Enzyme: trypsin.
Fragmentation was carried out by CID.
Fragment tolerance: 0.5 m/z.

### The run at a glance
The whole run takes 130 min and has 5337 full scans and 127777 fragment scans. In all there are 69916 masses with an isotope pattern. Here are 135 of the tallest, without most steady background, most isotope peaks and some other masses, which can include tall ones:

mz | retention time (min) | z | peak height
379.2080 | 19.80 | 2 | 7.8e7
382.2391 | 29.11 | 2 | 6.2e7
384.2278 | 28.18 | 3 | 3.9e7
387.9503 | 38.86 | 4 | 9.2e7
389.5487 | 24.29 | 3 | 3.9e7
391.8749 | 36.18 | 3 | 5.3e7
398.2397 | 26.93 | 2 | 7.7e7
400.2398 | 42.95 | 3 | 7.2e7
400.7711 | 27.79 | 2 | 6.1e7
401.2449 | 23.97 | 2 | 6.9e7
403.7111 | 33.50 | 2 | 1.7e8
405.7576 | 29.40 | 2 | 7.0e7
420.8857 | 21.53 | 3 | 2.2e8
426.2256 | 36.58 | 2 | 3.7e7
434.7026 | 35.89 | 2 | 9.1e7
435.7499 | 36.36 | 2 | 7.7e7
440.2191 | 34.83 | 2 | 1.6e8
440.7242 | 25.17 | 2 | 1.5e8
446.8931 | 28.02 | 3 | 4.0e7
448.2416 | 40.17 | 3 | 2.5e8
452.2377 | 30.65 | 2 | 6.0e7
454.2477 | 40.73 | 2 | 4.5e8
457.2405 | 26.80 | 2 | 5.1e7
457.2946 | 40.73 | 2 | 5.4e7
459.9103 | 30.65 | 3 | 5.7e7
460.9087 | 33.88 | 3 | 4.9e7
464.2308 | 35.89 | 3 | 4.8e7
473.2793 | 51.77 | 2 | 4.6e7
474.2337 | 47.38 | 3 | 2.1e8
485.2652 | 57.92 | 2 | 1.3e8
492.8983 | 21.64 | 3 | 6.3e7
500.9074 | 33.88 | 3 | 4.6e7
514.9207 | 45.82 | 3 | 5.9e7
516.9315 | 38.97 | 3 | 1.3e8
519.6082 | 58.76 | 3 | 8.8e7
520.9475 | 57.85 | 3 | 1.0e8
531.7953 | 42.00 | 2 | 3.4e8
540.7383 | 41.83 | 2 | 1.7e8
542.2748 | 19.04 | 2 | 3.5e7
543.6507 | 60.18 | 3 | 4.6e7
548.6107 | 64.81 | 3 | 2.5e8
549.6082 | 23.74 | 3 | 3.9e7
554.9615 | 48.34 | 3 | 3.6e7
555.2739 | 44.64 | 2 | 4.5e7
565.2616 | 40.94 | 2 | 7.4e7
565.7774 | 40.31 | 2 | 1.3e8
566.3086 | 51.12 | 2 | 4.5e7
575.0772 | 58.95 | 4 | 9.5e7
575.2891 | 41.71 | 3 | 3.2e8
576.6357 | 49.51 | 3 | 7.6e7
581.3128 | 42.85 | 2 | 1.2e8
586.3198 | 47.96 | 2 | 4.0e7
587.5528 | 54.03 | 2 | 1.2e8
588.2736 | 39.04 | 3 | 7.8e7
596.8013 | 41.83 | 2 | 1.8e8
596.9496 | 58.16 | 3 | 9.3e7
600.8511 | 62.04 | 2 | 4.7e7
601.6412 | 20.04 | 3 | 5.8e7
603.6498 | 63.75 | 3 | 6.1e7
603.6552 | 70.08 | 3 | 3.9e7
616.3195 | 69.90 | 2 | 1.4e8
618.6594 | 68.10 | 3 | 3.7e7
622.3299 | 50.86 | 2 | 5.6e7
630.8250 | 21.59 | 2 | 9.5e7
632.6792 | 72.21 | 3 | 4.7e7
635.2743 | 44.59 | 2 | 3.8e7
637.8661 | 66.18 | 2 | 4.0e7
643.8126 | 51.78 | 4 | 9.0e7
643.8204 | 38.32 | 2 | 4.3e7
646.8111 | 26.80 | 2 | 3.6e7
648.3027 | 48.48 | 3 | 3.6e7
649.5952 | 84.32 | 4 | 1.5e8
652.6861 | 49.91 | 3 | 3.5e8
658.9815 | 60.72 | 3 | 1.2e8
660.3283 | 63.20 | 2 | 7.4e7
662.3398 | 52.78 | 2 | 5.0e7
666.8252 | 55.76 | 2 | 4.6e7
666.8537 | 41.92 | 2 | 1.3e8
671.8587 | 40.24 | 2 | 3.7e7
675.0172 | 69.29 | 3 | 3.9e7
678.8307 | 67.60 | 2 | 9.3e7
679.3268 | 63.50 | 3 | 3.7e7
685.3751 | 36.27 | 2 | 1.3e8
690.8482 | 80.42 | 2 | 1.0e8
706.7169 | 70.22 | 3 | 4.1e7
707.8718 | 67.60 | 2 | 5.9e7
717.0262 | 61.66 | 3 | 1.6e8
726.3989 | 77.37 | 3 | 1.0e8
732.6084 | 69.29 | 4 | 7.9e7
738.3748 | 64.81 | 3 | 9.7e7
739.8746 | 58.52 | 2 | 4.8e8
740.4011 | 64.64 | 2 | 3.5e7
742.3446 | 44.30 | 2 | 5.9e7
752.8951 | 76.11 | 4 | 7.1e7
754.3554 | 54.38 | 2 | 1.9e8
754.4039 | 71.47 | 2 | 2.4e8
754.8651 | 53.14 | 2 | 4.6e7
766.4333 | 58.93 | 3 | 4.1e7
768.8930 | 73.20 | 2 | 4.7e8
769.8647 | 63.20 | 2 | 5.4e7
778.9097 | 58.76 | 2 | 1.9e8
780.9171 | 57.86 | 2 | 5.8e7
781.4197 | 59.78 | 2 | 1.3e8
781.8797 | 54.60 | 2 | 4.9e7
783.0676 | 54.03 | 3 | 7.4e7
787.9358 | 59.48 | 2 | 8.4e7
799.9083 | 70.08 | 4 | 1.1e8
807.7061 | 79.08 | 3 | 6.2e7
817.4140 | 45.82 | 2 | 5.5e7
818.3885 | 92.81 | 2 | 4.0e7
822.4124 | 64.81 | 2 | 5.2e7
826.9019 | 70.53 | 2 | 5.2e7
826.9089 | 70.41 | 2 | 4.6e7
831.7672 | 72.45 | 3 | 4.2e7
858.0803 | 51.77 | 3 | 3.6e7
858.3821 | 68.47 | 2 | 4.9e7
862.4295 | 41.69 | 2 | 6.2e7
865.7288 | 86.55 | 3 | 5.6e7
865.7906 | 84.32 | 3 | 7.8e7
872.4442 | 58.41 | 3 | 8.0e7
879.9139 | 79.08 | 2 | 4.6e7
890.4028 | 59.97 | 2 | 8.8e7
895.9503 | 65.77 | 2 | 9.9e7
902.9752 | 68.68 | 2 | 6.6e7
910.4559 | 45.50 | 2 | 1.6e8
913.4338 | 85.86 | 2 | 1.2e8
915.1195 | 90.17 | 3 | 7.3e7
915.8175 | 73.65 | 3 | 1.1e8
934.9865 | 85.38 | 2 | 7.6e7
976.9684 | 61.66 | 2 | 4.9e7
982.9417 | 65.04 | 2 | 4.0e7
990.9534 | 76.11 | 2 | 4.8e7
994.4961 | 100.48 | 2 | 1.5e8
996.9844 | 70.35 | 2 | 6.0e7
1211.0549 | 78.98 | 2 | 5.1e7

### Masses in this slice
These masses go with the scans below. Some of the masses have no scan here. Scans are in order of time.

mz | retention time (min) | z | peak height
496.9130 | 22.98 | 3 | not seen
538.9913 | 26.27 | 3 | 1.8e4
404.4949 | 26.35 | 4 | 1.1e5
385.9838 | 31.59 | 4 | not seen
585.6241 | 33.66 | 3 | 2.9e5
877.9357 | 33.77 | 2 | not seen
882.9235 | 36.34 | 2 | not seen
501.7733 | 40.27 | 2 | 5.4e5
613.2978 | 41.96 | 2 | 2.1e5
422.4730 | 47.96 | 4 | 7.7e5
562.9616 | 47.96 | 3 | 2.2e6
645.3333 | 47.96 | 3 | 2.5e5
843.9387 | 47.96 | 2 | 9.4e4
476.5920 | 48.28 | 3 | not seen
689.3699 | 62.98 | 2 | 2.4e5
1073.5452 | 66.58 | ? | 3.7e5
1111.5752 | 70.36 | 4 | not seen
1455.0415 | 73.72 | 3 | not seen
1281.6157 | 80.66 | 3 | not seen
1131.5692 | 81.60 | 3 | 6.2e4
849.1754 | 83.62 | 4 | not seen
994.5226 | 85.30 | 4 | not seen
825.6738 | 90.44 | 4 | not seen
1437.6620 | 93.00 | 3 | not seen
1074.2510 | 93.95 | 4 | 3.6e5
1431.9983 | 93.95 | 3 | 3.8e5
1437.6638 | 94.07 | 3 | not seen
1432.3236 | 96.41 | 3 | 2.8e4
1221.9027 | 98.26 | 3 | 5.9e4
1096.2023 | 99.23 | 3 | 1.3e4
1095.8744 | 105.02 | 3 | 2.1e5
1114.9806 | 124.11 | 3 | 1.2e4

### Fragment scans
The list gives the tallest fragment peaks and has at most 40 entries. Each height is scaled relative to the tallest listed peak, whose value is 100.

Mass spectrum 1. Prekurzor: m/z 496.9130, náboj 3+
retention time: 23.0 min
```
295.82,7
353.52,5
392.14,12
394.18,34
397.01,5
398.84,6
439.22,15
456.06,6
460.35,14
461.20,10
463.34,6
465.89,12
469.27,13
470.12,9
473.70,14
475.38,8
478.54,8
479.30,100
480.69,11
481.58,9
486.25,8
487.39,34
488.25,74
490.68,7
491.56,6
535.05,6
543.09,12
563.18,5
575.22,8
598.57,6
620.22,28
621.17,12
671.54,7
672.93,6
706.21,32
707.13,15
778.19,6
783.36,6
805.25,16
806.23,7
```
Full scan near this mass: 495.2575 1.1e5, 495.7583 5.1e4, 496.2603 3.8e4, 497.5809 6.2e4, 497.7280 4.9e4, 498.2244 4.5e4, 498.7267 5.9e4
Peak assignments: {"y(6)^2": 392.14, "b(3)-NH3": 397.01, "y(7)^2": 473.70, "b(4)": 543.09, "y(4)": 563.18, "y(5)": 620.22, "y(5)+i": 621.17, "b(5)": 706.21, "b(5)+i": 707.13, "y(6)": 783.36}
Candidate sequences:
  RQEEYYGYRPK: 0.99

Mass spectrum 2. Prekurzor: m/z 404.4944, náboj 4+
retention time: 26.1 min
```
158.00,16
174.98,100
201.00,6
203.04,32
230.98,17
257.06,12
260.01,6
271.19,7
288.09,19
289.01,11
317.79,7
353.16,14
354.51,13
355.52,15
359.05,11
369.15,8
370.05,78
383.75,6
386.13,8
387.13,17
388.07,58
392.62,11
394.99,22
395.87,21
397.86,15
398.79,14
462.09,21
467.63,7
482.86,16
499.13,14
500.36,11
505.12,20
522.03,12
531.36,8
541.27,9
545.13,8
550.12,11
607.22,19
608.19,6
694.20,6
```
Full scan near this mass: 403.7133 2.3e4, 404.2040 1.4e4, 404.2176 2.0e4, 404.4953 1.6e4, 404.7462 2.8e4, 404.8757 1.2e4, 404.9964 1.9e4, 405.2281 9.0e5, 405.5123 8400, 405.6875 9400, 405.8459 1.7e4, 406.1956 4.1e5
Peak assignments: {"y(3)^2": 158.00, "b(2)": 257.06, "y(5)^2": 271.19, "b(10)^3": 359.05, "y(9)^2": 482.86, "y(10)^2": 531.36, "y(5)": 541.27}
Candidate sequences:
  KKPEAPPVKVPEAPK: 0.85

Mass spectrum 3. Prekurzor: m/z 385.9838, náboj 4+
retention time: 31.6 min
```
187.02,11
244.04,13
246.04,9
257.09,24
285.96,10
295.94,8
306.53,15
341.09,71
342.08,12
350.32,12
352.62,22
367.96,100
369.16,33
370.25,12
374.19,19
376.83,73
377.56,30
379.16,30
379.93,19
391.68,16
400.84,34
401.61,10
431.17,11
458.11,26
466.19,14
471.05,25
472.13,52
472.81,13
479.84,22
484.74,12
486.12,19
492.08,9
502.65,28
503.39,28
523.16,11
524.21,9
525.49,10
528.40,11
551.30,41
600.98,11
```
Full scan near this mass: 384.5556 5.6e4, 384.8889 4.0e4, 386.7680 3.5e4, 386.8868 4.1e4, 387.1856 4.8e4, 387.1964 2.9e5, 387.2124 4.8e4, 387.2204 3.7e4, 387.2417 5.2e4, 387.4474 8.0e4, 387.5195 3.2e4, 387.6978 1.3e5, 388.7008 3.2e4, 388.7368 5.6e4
Peak assignments: {"y(2)": 244.04, "y(3)": 341.09, "b(10)^3": 367.96, "b(11)^3": 400.84, "y(8)^2": 431.17, "y(9)^2": 479.84, "b(4)": 486.12, "b(9)^2": 502.65, "y(10)^2": 528.40, "b(10)^2": 551.30, "b(11)^2": 600.98}
Candidate sequences:
  KEEVPPPKVPVPPK: 0.98

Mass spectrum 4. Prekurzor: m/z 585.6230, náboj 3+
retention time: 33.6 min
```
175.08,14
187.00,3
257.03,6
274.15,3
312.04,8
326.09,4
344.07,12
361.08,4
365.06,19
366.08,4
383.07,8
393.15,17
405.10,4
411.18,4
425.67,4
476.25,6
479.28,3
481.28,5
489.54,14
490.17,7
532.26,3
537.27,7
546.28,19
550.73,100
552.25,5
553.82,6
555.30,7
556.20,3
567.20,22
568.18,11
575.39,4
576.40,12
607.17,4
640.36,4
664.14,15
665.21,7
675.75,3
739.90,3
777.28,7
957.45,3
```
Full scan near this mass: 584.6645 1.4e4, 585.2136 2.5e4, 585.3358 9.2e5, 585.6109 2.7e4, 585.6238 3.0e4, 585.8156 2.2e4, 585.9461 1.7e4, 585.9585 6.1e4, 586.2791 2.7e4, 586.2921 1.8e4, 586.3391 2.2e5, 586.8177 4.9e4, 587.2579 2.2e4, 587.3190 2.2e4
Peak assignments: {"y(1)": 175.08, "y(3)": 405.10, "b(7)^2": 425.67, "y(4)": 476.25, "b(8)^2": 489.54, "b(9)^2 or y(10)^2": 546.28, "y(5)": 607.17, "b(11)^2": 640.36, "y(6)": 664.14, "b(12)^2": 675.75, "y(13)^2": 739.90, "y(7)": 777.28}
Candidate sequences:
  LYHHNNAQLGMAVMR: 0.99

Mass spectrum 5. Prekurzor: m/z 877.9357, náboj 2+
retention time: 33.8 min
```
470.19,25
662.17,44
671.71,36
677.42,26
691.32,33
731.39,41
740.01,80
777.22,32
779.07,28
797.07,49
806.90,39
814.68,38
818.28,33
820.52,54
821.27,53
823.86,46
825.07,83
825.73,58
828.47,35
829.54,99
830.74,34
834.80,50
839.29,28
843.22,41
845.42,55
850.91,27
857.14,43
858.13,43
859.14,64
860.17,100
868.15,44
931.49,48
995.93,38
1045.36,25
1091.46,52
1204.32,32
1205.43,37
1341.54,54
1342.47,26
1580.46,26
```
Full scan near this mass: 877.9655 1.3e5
Peak assignments: {"y(12)^2": 671.71, "y(13)^2": 740.01, "y(7)": 777.22, "b(6)": 779.07, "y(14)^2": 821.27, "b(9)": 1091.46, "y(11)": 1204.32, "y(12)": 1341.54, "y(12)+i": 1342.47, "b(14)": 1580.46}
Candidate sequences:
  LYHHNNAQLGMAVMR: 0.99

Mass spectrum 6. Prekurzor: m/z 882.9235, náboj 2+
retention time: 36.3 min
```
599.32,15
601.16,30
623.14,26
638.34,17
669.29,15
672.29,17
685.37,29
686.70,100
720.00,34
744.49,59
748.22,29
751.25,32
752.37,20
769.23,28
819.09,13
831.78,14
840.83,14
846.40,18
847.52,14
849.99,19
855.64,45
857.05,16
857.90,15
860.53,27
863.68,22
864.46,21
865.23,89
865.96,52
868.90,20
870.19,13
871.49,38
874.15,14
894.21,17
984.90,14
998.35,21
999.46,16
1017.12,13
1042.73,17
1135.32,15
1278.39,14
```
Peak assignments: {"b(6)": 638.34, "y(14)^2": 686.70, "y(15)^2": 744.49, "y(8)": 748.22, "y(10)": 998.35, "y(10)+i": 999.46, "b(9)": 1017.12, "b(12)": 1278.39}
Candidate sequences:
  YNN[+0.9840]GSTELHSSSVGLAK: 0.55

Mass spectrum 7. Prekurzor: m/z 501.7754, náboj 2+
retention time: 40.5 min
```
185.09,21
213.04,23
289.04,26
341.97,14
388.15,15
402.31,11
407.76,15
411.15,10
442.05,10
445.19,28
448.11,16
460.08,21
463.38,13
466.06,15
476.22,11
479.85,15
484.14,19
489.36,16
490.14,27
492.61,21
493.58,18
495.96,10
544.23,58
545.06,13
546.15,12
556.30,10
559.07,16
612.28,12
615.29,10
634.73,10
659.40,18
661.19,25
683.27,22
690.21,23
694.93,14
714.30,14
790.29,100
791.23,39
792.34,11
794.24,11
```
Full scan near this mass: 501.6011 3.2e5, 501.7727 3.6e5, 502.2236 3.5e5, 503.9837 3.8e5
Peak assignments: {"a(2)": 185.09, "b(2)": 213.04, "y(3)": 289.04, "b(3)": 341.97, "y(4)": 388.15, "y(9)^2": 445.19, "b(5)-H2O or y(5)-NH3": 484.14, "prec-H2O^2": 492.61, "b(6)": 615.29, "y(7)": 661.19, "b(7)": 714.30, "y(8)": 790.29, "y(8)+i": 791.23}
Candidate sequences:
  LVEGCLVGGR: 0.98

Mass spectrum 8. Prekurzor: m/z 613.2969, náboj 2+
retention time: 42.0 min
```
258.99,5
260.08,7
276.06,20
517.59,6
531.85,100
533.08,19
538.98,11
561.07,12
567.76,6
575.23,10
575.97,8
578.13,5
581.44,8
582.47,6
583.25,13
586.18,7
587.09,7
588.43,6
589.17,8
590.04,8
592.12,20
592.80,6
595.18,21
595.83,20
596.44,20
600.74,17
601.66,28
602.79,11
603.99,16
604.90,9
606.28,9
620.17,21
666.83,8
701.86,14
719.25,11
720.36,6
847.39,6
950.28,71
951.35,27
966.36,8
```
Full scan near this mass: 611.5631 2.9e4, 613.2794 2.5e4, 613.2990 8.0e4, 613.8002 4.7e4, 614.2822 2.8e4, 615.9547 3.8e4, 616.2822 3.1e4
Peak assignments: {"b(2)-NH3": 258.99, "y(2)": 260.08, "b(2)": 276.06, "a(5)": 578.13, "b(5)-NH3": 589.17, "prec-H2O^2": 603.99, "b(5)": 606.28, "y(6)": 620.17, "y(7)": 719.25, "y(7)+i": 720.36, "y(8)": 847.39, "y(9)": 950.28, "y(9)+i": 951.35, "b(9)": 966.36}
Candidate sequences:
  FQCQVSGTDLK: 0.99

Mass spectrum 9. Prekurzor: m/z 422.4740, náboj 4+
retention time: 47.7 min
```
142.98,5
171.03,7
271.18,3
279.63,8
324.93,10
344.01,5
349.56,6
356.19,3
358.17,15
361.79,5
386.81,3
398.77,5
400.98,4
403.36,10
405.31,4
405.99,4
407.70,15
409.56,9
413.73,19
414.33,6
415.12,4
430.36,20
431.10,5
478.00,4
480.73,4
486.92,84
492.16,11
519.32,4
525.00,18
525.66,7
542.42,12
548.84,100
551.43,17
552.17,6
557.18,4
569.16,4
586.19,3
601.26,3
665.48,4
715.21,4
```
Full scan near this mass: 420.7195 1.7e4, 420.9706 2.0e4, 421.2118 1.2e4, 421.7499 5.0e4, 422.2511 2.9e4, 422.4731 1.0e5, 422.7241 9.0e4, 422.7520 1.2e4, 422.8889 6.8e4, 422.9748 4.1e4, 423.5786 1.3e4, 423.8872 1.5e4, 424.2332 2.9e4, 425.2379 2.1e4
Peak assignments: {"y(8)^3": 324.93, "b(3)": 358.17, "y(7)^2": 430.36, "y(8)^2": 486.92, "y(13)^3": 525.00, "y(9)-H2O^2": 542.42, "y(9)^2": 551.43, "b(5)": 586.19, "b(6)": 715.21}
Candidate sequences:
  NDKDIELSEHFLVK: 0.99

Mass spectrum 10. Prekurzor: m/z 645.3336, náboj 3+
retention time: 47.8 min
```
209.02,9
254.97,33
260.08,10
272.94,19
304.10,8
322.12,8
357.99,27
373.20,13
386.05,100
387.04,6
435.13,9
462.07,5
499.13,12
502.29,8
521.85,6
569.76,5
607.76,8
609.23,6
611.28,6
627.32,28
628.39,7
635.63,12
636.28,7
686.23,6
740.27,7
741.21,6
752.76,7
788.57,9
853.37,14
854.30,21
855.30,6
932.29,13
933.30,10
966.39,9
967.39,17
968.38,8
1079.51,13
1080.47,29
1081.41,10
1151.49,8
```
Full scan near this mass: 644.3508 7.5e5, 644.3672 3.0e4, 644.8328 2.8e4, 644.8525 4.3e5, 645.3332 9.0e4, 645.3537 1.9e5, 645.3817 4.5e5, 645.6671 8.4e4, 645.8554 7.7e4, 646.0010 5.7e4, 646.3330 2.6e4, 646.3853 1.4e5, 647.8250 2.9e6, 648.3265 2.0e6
Peak assignments: {"y(5)-NH3": 499.13, "y(15)^3": 502.29, "y(17)^3": 569.76, "y(18)^3": 607.76, "y(7)": 686.23, "y(15)^2": 752.76, "y(16)^2": 788.57, "y(17)^2": 854.30, "b(9) or y(10)": 967.39, "y(12)": 1151.49}
Candidate sequences:
  INMAHLCIAGSHAVNGVAR: 0.90

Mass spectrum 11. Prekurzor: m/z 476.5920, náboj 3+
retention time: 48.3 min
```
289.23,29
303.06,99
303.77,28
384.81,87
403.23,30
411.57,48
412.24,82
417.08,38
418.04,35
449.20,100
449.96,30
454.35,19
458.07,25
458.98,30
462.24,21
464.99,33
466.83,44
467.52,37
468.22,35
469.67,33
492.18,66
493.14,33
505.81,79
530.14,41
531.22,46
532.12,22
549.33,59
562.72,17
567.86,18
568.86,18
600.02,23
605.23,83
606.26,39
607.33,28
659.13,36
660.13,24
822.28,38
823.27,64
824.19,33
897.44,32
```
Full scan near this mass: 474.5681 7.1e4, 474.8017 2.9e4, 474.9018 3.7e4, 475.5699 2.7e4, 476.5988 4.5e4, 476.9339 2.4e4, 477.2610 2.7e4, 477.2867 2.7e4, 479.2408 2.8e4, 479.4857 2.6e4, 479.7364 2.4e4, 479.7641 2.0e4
Peak assignments: {"b(5)^2": 303.06, "b(6)^2": 384.81, "y(6)-H2O^2": 403.23, "y(6)^2": 412.24, "b(7)^2": 449.20, "b(4)": 492.18, "b(8)^2": 505.81, "y(4)": 531.22, "y(4)+i": 532.12, "b(9)^2": 562.72, "b(5)": 605.23, "b(5)+i": 606.26, "y(6)": 823.27, "y(6)+i": 824.19, "b(7)": 897.44}
Candidate sequences:
  HLQIIYEINQ[+0.9840]R: 0.70
  HLQIIYEIN[+0.9840]QR: 0.20
  HLQIIYEINQR via the M+1 peak: 0.05

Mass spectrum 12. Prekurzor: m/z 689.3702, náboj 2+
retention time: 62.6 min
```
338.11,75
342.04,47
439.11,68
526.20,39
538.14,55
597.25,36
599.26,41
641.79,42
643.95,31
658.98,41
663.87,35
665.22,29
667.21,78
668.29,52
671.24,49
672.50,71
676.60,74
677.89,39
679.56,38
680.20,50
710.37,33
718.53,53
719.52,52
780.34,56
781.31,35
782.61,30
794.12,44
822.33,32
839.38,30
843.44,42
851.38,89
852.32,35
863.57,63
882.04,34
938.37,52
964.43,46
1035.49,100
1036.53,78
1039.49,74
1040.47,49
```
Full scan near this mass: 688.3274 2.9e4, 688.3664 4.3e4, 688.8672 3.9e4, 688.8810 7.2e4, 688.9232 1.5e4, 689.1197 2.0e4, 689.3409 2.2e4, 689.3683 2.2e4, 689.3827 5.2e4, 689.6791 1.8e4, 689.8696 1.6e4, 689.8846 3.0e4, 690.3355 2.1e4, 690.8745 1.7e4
Peak assignments: {"y(2)": 338.11, "b(3)": 342.04, "y(3)": 439.11, "b(5)": 526.20, "y(4)": 538.14, "b(6)": 597.25, "y(5)": 667.21, "prec-H2O^2": 679.56, "b(7)": 710.37, "y(6)": 780.34, "y(6)+i": 781.31, "b(8)": 839.38, "y(7)": 851.38, "y(7)+i": 852.32, "b(9)": 938.37, "y(8)": 964.43, "y(9)": 1035.49, "y(9)+i": 1036.53, "b(10)": 1039.49, "b(10)+i": 1040.47}
Candidate sequences:
  NNIALALEVTYR via the M+1 peak: 0.85

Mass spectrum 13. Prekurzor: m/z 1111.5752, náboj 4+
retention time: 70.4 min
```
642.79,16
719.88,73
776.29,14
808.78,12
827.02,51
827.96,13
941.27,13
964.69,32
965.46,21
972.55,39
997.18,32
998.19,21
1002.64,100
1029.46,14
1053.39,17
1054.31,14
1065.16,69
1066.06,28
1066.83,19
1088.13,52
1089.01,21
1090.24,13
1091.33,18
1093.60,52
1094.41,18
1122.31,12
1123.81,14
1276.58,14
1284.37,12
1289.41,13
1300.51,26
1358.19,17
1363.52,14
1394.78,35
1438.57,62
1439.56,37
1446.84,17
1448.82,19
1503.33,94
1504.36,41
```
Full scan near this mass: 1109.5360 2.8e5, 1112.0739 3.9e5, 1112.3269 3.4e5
Peak assignments: {"y(12)^2": 642.79, "y(14)^2": 719.88, "y(7)": 776.29, "b(26)^3": 1002.64, "y(24)^2": 1276.58, "b(38)^3": 1394.78, "y(14)": 1438.57, "y(14)+i": 1439.56, "b(25)^2": 1446.84, "b(26)^2": 1503.33}
Candidate sequences:
  RLQAIHLEGEKEIVIYQDDLEGDVQIPGPPTNVQASEVSR: 0.90

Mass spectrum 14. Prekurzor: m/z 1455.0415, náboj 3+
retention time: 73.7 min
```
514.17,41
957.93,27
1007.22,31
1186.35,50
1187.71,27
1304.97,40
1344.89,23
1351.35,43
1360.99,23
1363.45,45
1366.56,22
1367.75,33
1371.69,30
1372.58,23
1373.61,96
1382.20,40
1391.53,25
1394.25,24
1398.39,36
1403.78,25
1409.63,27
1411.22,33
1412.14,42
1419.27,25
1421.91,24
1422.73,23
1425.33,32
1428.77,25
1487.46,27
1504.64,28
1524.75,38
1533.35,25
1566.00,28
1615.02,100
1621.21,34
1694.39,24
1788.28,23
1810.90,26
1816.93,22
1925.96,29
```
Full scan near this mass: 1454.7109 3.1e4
Peak assignments: {"y(5)": 514.17, "b(9)": 1007.22, "y(11)": 1186.35, "b(24)^2": 1367.75, "b(25)-H2O^2": 1394.25, "y(26)-NH3^2 or y(26)-H2O^2": 1421.91, "y(27)^2": 1487.46, "y(29)^2": 1566.00, "b(16)-H2O": 1810.90}
Candidate sequences:
  TTEYVVSNLKPGVNYYFQVSAVNC[+57.0215]AGQGEPITMTEPAQAK via the M+1 peak: 0.45
  TTEYVVSNLKPGVNYYFQVSAVN[+0.9840]C[+57.0215]AGQGEPITMTEPAQAK: 0.05

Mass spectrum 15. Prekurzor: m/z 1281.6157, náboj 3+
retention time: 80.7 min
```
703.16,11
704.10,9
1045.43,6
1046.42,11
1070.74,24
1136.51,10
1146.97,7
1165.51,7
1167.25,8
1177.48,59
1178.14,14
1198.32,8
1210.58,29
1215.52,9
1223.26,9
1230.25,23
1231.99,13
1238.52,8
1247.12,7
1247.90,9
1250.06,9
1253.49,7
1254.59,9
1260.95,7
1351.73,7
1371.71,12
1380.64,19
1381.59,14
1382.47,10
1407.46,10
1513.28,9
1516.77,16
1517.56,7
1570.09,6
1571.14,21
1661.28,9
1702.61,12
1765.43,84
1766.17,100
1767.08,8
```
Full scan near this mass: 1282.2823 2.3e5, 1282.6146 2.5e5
Peak assignments: none made
Candidate sequences: not identified

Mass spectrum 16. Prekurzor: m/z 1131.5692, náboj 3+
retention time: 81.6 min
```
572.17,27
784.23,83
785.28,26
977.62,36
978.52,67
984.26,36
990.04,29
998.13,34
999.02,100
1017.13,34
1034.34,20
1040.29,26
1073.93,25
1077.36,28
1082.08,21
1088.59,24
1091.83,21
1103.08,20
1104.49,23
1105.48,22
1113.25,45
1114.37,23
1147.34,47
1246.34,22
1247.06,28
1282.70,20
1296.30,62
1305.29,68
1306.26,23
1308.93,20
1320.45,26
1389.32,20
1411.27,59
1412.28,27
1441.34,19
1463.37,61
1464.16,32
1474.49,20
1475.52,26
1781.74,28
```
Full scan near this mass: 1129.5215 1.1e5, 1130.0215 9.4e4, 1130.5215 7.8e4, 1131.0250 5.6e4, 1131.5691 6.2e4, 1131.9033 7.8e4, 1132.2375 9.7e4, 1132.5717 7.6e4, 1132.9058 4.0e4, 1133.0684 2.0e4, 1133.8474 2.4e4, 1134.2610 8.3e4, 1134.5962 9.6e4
Peak assignments: {"y(4)": 572.17, "y(6)": 784.23, "y(6)+i": 785.28, "y(8)": 984.26, "b(18)^2": 1017.13, "b(19)^2": 1073.93, "y(9)": 1147.34, "y(10)": 1246.34, "b(22)-NH3^2 or b(22)-H2O^2": 1247.06, "b(23)-H2O^2": 1296.30, "b(23)^2": 1305.29, "y(22)-H2O^2": 1320.45, "b(25)^2": 1411.27, "y(25)^2": 1463.37, "y(12)": 1474.49, "b(16)": 1781.74}
Candidate sequences:
  RVPDGLPSALEQLYLEHNNVYTVPDSYFR: 0.90

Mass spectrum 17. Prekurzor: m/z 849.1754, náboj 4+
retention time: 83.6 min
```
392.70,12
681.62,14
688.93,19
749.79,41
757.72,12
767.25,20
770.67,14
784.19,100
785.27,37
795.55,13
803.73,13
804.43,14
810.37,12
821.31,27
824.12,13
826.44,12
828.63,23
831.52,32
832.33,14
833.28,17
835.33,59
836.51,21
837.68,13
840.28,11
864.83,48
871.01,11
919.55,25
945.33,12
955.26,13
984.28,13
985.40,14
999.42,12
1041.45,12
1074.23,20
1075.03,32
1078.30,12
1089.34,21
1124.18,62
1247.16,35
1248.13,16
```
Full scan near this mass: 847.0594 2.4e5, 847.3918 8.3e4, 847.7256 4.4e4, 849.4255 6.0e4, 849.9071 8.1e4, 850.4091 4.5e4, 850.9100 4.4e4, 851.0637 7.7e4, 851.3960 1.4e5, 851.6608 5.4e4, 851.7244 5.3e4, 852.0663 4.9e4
Peak assignments: {"y(6)^2": 392.70, "y(11)^2": 681.62, "b(13)^2": 688.93, "b(20)^3": 749.79, "y(6)-NH3": 767.25, "b(14)^2": 770.67, "y(6)": 784.19, "y(6)+i": 785.27, "b(8)-H2O or b(21)^3": 804.43, "y(8)": 984.28, "b(19)^2": 1075.03, "b(20)^2": 1124.18, "b(22)-H2O^2": 1247.16}
Candidate sequences:
  RVPDGLPSALEQLYLEHNN[+0.9840]VYTVPDSYFR: 0.25
  RVPDGLPSALEQLYLEHN[+0.9840]NVYTVPDSYFR: 0.20
  R[+0.9840]VPDGLPSALEQLYLEHNNVYTVPDSYFR: 0.20
  RVPDGLPSALEQ[+0.9840]LYLEHNNVYTVPDSYFR: 0.10
Positional isomers that this scan does not fully resolve.

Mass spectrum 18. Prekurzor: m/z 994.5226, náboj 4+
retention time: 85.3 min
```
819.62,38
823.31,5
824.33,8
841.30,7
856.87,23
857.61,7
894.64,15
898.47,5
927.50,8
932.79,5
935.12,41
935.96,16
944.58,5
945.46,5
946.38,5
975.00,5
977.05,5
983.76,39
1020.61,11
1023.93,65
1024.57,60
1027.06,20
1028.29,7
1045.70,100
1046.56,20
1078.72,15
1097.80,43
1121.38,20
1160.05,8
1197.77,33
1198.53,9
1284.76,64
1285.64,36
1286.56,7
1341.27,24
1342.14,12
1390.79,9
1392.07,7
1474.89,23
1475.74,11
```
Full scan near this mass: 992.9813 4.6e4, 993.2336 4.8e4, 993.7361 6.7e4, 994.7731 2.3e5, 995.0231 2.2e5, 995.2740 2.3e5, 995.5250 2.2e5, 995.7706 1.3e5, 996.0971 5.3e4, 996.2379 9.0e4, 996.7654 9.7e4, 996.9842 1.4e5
Peak assignments: {"b(9)-H2O": 823.31, "b(9)-NH3": 824.33, "b(9)": 841.30, "y(22)^3": 856.87, "y(15)^2 or y(23)^3": 894.64, "b(10)": 898.47, "y(24)^3": 927.50, "y(26)^3": 983.76, "y(28)^3": 1045.70, "y(29)^3": 1078.72, "y(30)^3": 1097.80, "y(31)^3 or y(19)-NH3^2": 1121.38, "y(32)^3": 1160.05, "y(33)^3": 1197.77, "y(22)^2": 1284.76, "y(23)^2": 1341.27, "y(24)^2 or b(15)-NH3": 1390.79, "y(26)^2": 1474.89}
Candidate sequences:
  ISAINDAGVGEPAVIPNVEIVEKEVAPDFELDAELRR: 0.90

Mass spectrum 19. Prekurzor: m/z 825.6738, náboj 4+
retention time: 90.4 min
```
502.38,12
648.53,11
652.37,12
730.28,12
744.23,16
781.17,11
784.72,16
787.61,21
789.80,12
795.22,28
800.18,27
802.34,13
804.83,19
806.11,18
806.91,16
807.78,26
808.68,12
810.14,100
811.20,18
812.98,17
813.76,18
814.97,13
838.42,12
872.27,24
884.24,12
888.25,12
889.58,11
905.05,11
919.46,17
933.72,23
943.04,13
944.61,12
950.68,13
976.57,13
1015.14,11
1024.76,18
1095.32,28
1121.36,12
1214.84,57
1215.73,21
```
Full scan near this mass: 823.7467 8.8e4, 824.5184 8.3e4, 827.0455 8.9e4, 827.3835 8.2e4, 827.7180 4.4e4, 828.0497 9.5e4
Peak assignments: {"b(7)": 744.23, "y(22)^3": 810.14, "b(9)": 872.27, "y(26)^3": 933.72, "y(19)^2": 1095.32, "y(22)^2": 1214.84}
Candidate sequences:
  DADAEIEGAPAAPLDVVSLDANKDYIIISWK: 0.60

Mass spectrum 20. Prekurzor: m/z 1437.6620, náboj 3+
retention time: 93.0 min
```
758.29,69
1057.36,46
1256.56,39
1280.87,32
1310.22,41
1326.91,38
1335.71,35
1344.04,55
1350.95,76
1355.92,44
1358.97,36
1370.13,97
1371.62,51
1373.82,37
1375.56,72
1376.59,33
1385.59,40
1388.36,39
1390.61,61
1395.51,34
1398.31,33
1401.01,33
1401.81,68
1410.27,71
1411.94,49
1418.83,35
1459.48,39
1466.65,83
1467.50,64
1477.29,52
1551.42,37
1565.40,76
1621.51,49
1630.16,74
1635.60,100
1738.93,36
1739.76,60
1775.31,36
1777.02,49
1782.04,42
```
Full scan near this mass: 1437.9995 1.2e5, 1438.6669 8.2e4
Peak assignments: {"y(7)": 758.29, "y(10)": 1057.36, "y(12)": 1256.56, "b(23)^2": 1344.04, "y(27)^2": 1459.48, "y(14)": 1466.65, "y(14)+i": 1467.50, "y(30)^2": 1630.16, "y(32)^2": 1738.93, "b(32)^2": 1777.02}
Candidate sequences:
  EM[+15.9949]QENDASMQNVVFDYLHATAFQGTPLAQAVEGPSENVR via the M+1 peak: 0.55
  EM[+15.9949]QENDASMQNVVFDYLHATAFQ[+0.9840]GTPLAQAVEGPSENVR: 0.10
  EMQENDASM[+15.9949]QNVVFDYLHATAFQ[+0.9840]GTPLAQAVEGPSENVR: 0.05

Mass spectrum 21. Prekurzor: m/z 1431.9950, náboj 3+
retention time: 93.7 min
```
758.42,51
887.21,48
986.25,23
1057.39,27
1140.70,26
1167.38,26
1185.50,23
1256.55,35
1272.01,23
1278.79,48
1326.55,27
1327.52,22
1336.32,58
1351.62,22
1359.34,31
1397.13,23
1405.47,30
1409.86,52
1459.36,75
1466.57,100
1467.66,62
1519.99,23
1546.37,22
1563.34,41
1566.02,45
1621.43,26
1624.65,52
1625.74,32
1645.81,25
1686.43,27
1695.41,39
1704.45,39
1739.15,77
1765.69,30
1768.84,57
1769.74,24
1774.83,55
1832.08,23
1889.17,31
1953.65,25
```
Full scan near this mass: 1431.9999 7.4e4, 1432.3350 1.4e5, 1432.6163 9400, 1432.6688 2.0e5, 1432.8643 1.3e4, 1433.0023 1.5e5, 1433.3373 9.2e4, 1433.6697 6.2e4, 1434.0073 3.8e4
Peak assignments: {"y(7)": 758.42, "y(8)": 887.21, "y(9) or y(19)^2": 986.25, "y(10)": 1057.39, "y(22)^2": 1140.70, "y(11)-H2O": 1167.38, "y(11)": 1185.50, "y(12)": 1256.55, "b(22)^2": 1272.01, "y(24)^2": 1278.79, "b(23)-H2O^2": 1326.55, "y(25)^2": 1336.32, "y(13)-H2O": 1351.62, "b(25)-H2O^2": 1405.47, "y(26)^2": 1409.86, "y(27)^2": 1459.36, "y(14)": 1466.57, "y(14)+i": 1467.66, "b(27)^2": 1519.99, "b(28)-H2O^2": 1546.37, "y(29)^2": 1566.02, "y(16)": 1624.65, "y(16)+i": 1625.74, "b(30)-H2O^2": 1645.81, "y(31)-H2O^2": 1686.43, "y(31)^2": 1695.41, "b(31)^2": 1704.45, "y(32)^2": 1739.15, "b(32)^2": 1768.84, "y(33)^2": 1774.83, "y(34)^2": 1832.08, "b(35)^2 or y(35)^2": 1889.17, "y(36)^2 or b(36)^2": 1953.65}
Candidate sequences:
  EMQENDASMQNVVFDYLHATAFQGTPLAQAVEGPSENVR: 0.99

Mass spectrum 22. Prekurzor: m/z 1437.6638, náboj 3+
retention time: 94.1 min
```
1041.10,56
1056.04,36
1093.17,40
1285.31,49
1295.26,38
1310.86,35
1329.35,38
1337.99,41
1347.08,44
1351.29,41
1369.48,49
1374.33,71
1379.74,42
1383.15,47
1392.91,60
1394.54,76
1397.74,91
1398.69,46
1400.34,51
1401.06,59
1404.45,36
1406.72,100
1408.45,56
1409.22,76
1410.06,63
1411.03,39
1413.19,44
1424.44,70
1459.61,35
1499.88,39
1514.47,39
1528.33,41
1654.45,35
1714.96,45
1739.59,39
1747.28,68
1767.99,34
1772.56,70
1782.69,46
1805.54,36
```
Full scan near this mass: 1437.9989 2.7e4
Peak assignments: none made
Candidate sequences: not identified

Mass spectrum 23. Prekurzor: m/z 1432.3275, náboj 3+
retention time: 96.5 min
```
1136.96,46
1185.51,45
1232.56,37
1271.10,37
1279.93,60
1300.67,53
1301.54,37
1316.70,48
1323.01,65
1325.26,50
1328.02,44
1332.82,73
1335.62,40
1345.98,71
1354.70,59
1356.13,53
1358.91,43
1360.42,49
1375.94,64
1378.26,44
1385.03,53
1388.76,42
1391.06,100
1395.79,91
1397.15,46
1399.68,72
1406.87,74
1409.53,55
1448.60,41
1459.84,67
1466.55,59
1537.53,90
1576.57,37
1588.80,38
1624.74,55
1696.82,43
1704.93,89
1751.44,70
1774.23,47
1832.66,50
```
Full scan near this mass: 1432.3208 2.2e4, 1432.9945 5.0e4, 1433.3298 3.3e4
Peak assignments: none made
Candidate sequences: unknown

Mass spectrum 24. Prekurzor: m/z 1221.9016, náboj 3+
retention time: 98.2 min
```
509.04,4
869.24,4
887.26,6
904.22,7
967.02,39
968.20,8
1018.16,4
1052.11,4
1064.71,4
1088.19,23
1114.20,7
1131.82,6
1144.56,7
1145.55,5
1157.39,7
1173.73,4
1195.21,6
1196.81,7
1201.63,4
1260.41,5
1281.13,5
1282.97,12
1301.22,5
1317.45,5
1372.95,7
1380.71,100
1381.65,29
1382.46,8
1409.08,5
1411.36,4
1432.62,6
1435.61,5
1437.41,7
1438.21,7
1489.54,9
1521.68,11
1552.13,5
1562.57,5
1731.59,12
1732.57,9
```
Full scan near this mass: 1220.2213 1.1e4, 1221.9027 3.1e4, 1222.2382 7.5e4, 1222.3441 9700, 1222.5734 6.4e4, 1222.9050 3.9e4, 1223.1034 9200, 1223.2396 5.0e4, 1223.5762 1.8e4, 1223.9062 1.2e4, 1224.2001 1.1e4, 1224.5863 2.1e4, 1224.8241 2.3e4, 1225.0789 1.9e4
Peak assignments: {"y(4)": 509.04, "b(8)-NH3": 887.26, "b(8)": 904.22, "y(15)^2": 967.02, "y(18)^2": 1088.19, "y(19)^2": 1144.56, "y(21)^2": 1282.97, "y(10)": 1317.45, "y(23)^2": 1380.71, "y(24)^2": 1437.41, "b(13)": 1489.54, "b(26)^2": 1521.68, "y(26)^2": 1552.13, "y(12)": 1562.57, "b(16)": 1731.59, "b(16)+i": 1732.57}
Candidate sequences:
  SMIDNETLPVEFLGGQPLC[+57.0215]MNQYYQILSSC[+57.0215]R: 0.90

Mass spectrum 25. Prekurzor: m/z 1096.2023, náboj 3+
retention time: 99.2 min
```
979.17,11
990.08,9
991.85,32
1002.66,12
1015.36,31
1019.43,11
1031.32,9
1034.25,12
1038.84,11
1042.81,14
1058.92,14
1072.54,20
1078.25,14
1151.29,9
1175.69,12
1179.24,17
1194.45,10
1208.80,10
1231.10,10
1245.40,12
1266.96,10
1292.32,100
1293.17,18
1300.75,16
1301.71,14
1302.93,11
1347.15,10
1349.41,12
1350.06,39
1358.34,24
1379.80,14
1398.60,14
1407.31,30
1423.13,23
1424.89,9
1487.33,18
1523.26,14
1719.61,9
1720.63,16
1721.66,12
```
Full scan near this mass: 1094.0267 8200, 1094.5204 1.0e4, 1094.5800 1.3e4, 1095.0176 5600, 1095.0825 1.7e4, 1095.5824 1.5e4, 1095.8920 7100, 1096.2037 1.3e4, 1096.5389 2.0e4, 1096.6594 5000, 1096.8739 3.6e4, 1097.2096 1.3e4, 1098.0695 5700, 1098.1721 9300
Peak assignments: {"y(26)^3": 991.85, "y(18)^2": 1015.36, "y(21)^2": 1179.24, "y(23)^2": 1292.32, "y(24)^2": 1350.06, "y(25)^2": 1407.31, "y(26)^2": 1487.33}
Candidate sequences:
  ELAC[+57.0215]DDPEAEQVALLAVDYLNN[+0.9840]HLLQGFK: 0.15
  ELAC[+57.0215]DDPEAEQVALLAVDYLN[+0.9840]NHLLQGFK: 0.15
  ELAC[+57.0215]DDPEAEQVALLAVDYLNNHLLQ[+0.9840]GFK: 0.10
  ELAC[+57.0215]DDPEAEQ[+0.9840]VALLAVDYLNNHLLQGFK: 0.10
Positional isomers that this scan does not fully resolve.

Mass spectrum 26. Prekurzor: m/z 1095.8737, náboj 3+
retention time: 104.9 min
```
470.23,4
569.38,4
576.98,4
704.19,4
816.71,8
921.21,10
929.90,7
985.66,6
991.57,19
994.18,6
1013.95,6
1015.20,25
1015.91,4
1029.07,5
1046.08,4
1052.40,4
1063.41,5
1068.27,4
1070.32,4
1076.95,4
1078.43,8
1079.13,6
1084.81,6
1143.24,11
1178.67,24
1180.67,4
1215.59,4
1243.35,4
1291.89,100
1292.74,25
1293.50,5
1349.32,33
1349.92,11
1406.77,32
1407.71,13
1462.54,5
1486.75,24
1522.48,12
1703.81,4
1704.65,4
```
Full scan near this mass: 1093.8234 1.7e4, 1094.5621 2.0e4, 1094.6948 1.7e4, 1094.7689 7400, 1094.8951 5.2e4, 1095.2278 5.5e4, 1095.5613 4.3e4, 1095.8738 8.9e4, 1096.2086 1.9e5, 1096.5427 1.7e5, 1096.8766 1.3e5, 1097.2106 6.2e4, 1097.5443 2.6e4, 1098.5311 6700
Peak assignments: {"b(6)": 704.19, "y(14)^2": 816.71, "y(16)^2": 929.90, "y(26)^3": 991.57, "y(19)^2": 1078.43, "y(20)^2": 1143.24, "y(21)^2": 1178.67, "y(22)^2": 1243.35, "y(23)^2": 1291.89, "y(24)^2": 1349.32, "y(25)^2": 1406.77, "y(26)^2": 1486.75, "y(27)^2": 1522.48}
Candidate sequences:
  ELAC[+57.0215]DDPEAEQVALLAVDYLNNHLLQGFK: 0.90

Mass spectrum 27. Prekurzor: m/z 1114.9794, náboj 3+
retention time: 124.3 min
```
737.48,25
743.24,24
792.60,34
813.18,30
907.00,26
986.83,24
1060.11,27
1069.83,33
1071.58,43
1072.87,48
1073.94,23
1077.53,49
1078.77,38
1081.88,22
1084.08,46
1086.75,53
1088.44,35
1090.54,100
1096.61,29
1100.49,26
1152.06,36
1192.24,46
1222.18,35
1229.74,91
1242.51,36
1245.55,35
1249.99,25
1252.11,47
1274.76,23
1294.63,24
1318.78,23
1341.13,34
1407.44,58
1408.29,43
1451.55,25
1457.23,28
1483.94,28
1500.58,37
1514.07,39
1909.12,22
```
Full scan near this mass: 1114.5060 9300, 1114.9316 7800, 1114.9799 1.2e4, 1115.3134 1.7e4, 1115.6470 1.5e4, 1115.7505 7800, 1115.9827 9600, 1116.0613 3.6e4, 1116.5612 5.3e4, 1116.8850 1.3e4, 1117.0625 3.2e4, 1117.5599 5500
Peak assignments: {"y(14)^2": 792.60, "y(19)^2": 1069.83, "b(9)-H2O": 1088.44, "b(22)^2": 1242.51, "y(11)": 1274.76, "b(11)": 1318.78, "b(26)-H2O^2": 1483.94}
Candidate sequences:
  ALDFTQWLMVLKISLPVIGLDELLKFIAR: 0.60

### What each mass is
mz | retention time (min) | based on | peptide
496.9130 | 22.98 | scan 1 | RQEEYYGYRPK
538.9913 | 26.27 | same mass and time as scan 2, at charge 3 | KKPEAPPVKVPEAPK
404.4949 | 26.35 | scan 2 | KKPEAPPVKVPEAPK
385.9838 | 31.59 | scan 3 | KEEVPPPKVPVPPK
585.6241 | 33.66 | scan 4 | LYHHNNAQLGMAVMR
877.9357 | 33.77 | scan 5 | LYHHNNAQLGMAVMR
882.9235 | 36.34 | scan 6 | YNN[+0.9840]GSTELHSSSVGLAK (uncertain)
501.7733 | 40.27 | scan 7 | LVEGCLVGGR
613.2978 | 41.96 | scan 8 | FQCQVSGTDLK
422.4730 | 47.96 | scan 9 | NDKDIELSEHFLVK
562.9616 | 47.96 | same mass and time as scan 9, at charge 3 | NDKDIELSEHFLVK
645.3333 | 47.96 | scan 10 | INMAHLCIAGSHAVNGVAR
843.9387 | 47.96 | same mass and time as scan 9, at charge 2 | NDKDIELSEHFLVK
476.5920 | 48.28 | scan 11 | HLQIIYEINQ[+0.9840]R (modification uncertain)
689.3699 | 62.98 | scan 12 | NNIALALEVTYR via the M+1 peak
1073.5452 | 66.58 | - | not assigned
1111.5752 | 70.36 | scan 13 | RLQAIHLEGEKEIVIYQDDLEGDVQIPGPPTNVQASEVSR
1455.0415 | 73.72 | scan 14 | TTEYVVSNLKPGVNYYFQVSAVNC[+57.0215]AGQGEPITMTEPAQAK via the M+1 peak (only a guess)
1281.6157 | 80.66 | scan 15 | not assigned
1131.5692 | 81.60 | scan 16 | RVPDGLPSALEQLYLEHNNVYTVPDSYFR
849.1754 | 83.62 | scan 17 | RVPDGLPSALEQLYLEHNN[+0.9840]VYTVPDSYFR (only a guess)
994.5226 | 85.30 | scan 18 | ISAINDAGVGEPAVIPNVEIVEKEVAPDFELDAELRR
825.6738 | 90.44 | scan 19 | DADAEIEGAPAAPLDVVSLDANKDYIIISWK (uncertain)
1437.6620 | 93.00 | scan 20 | EM[+15.9949]QENDASMQNVVFDYLHATAFQGTPLAQAVEGPSENVR via the M+1 peak (uncertain)
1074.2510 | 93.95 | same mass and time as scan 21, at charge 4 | EMQENDASMQNVVFDYLHATAFQGTPLAQAVEGPSENVR
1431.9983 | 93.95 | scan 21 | EMQENDASMQNVVFDYLHATAFQGTPLAQAVEGPSENVR
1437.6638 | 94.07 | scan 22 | not assigned
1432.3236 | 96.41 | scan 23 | not assigned
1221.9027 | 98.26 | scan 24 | SMIDNETLPVEFLGGQPLC[+57.0215]MNQYYQILSSC[+57.0215]R
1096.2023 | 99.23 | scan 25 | ELAC[+57.0215]DDPEAEQVALLAVDYLNN[+0.9840]HLLQGFK (only a guess)
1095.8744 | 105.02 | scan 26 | ELAC[+57.0215]DDPEAEQVALLAVDYLNNHLLQGFK
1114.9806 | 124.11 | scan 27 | ALDFTQWLMVLKISLPVIGLDELLKFIAR (uncertain)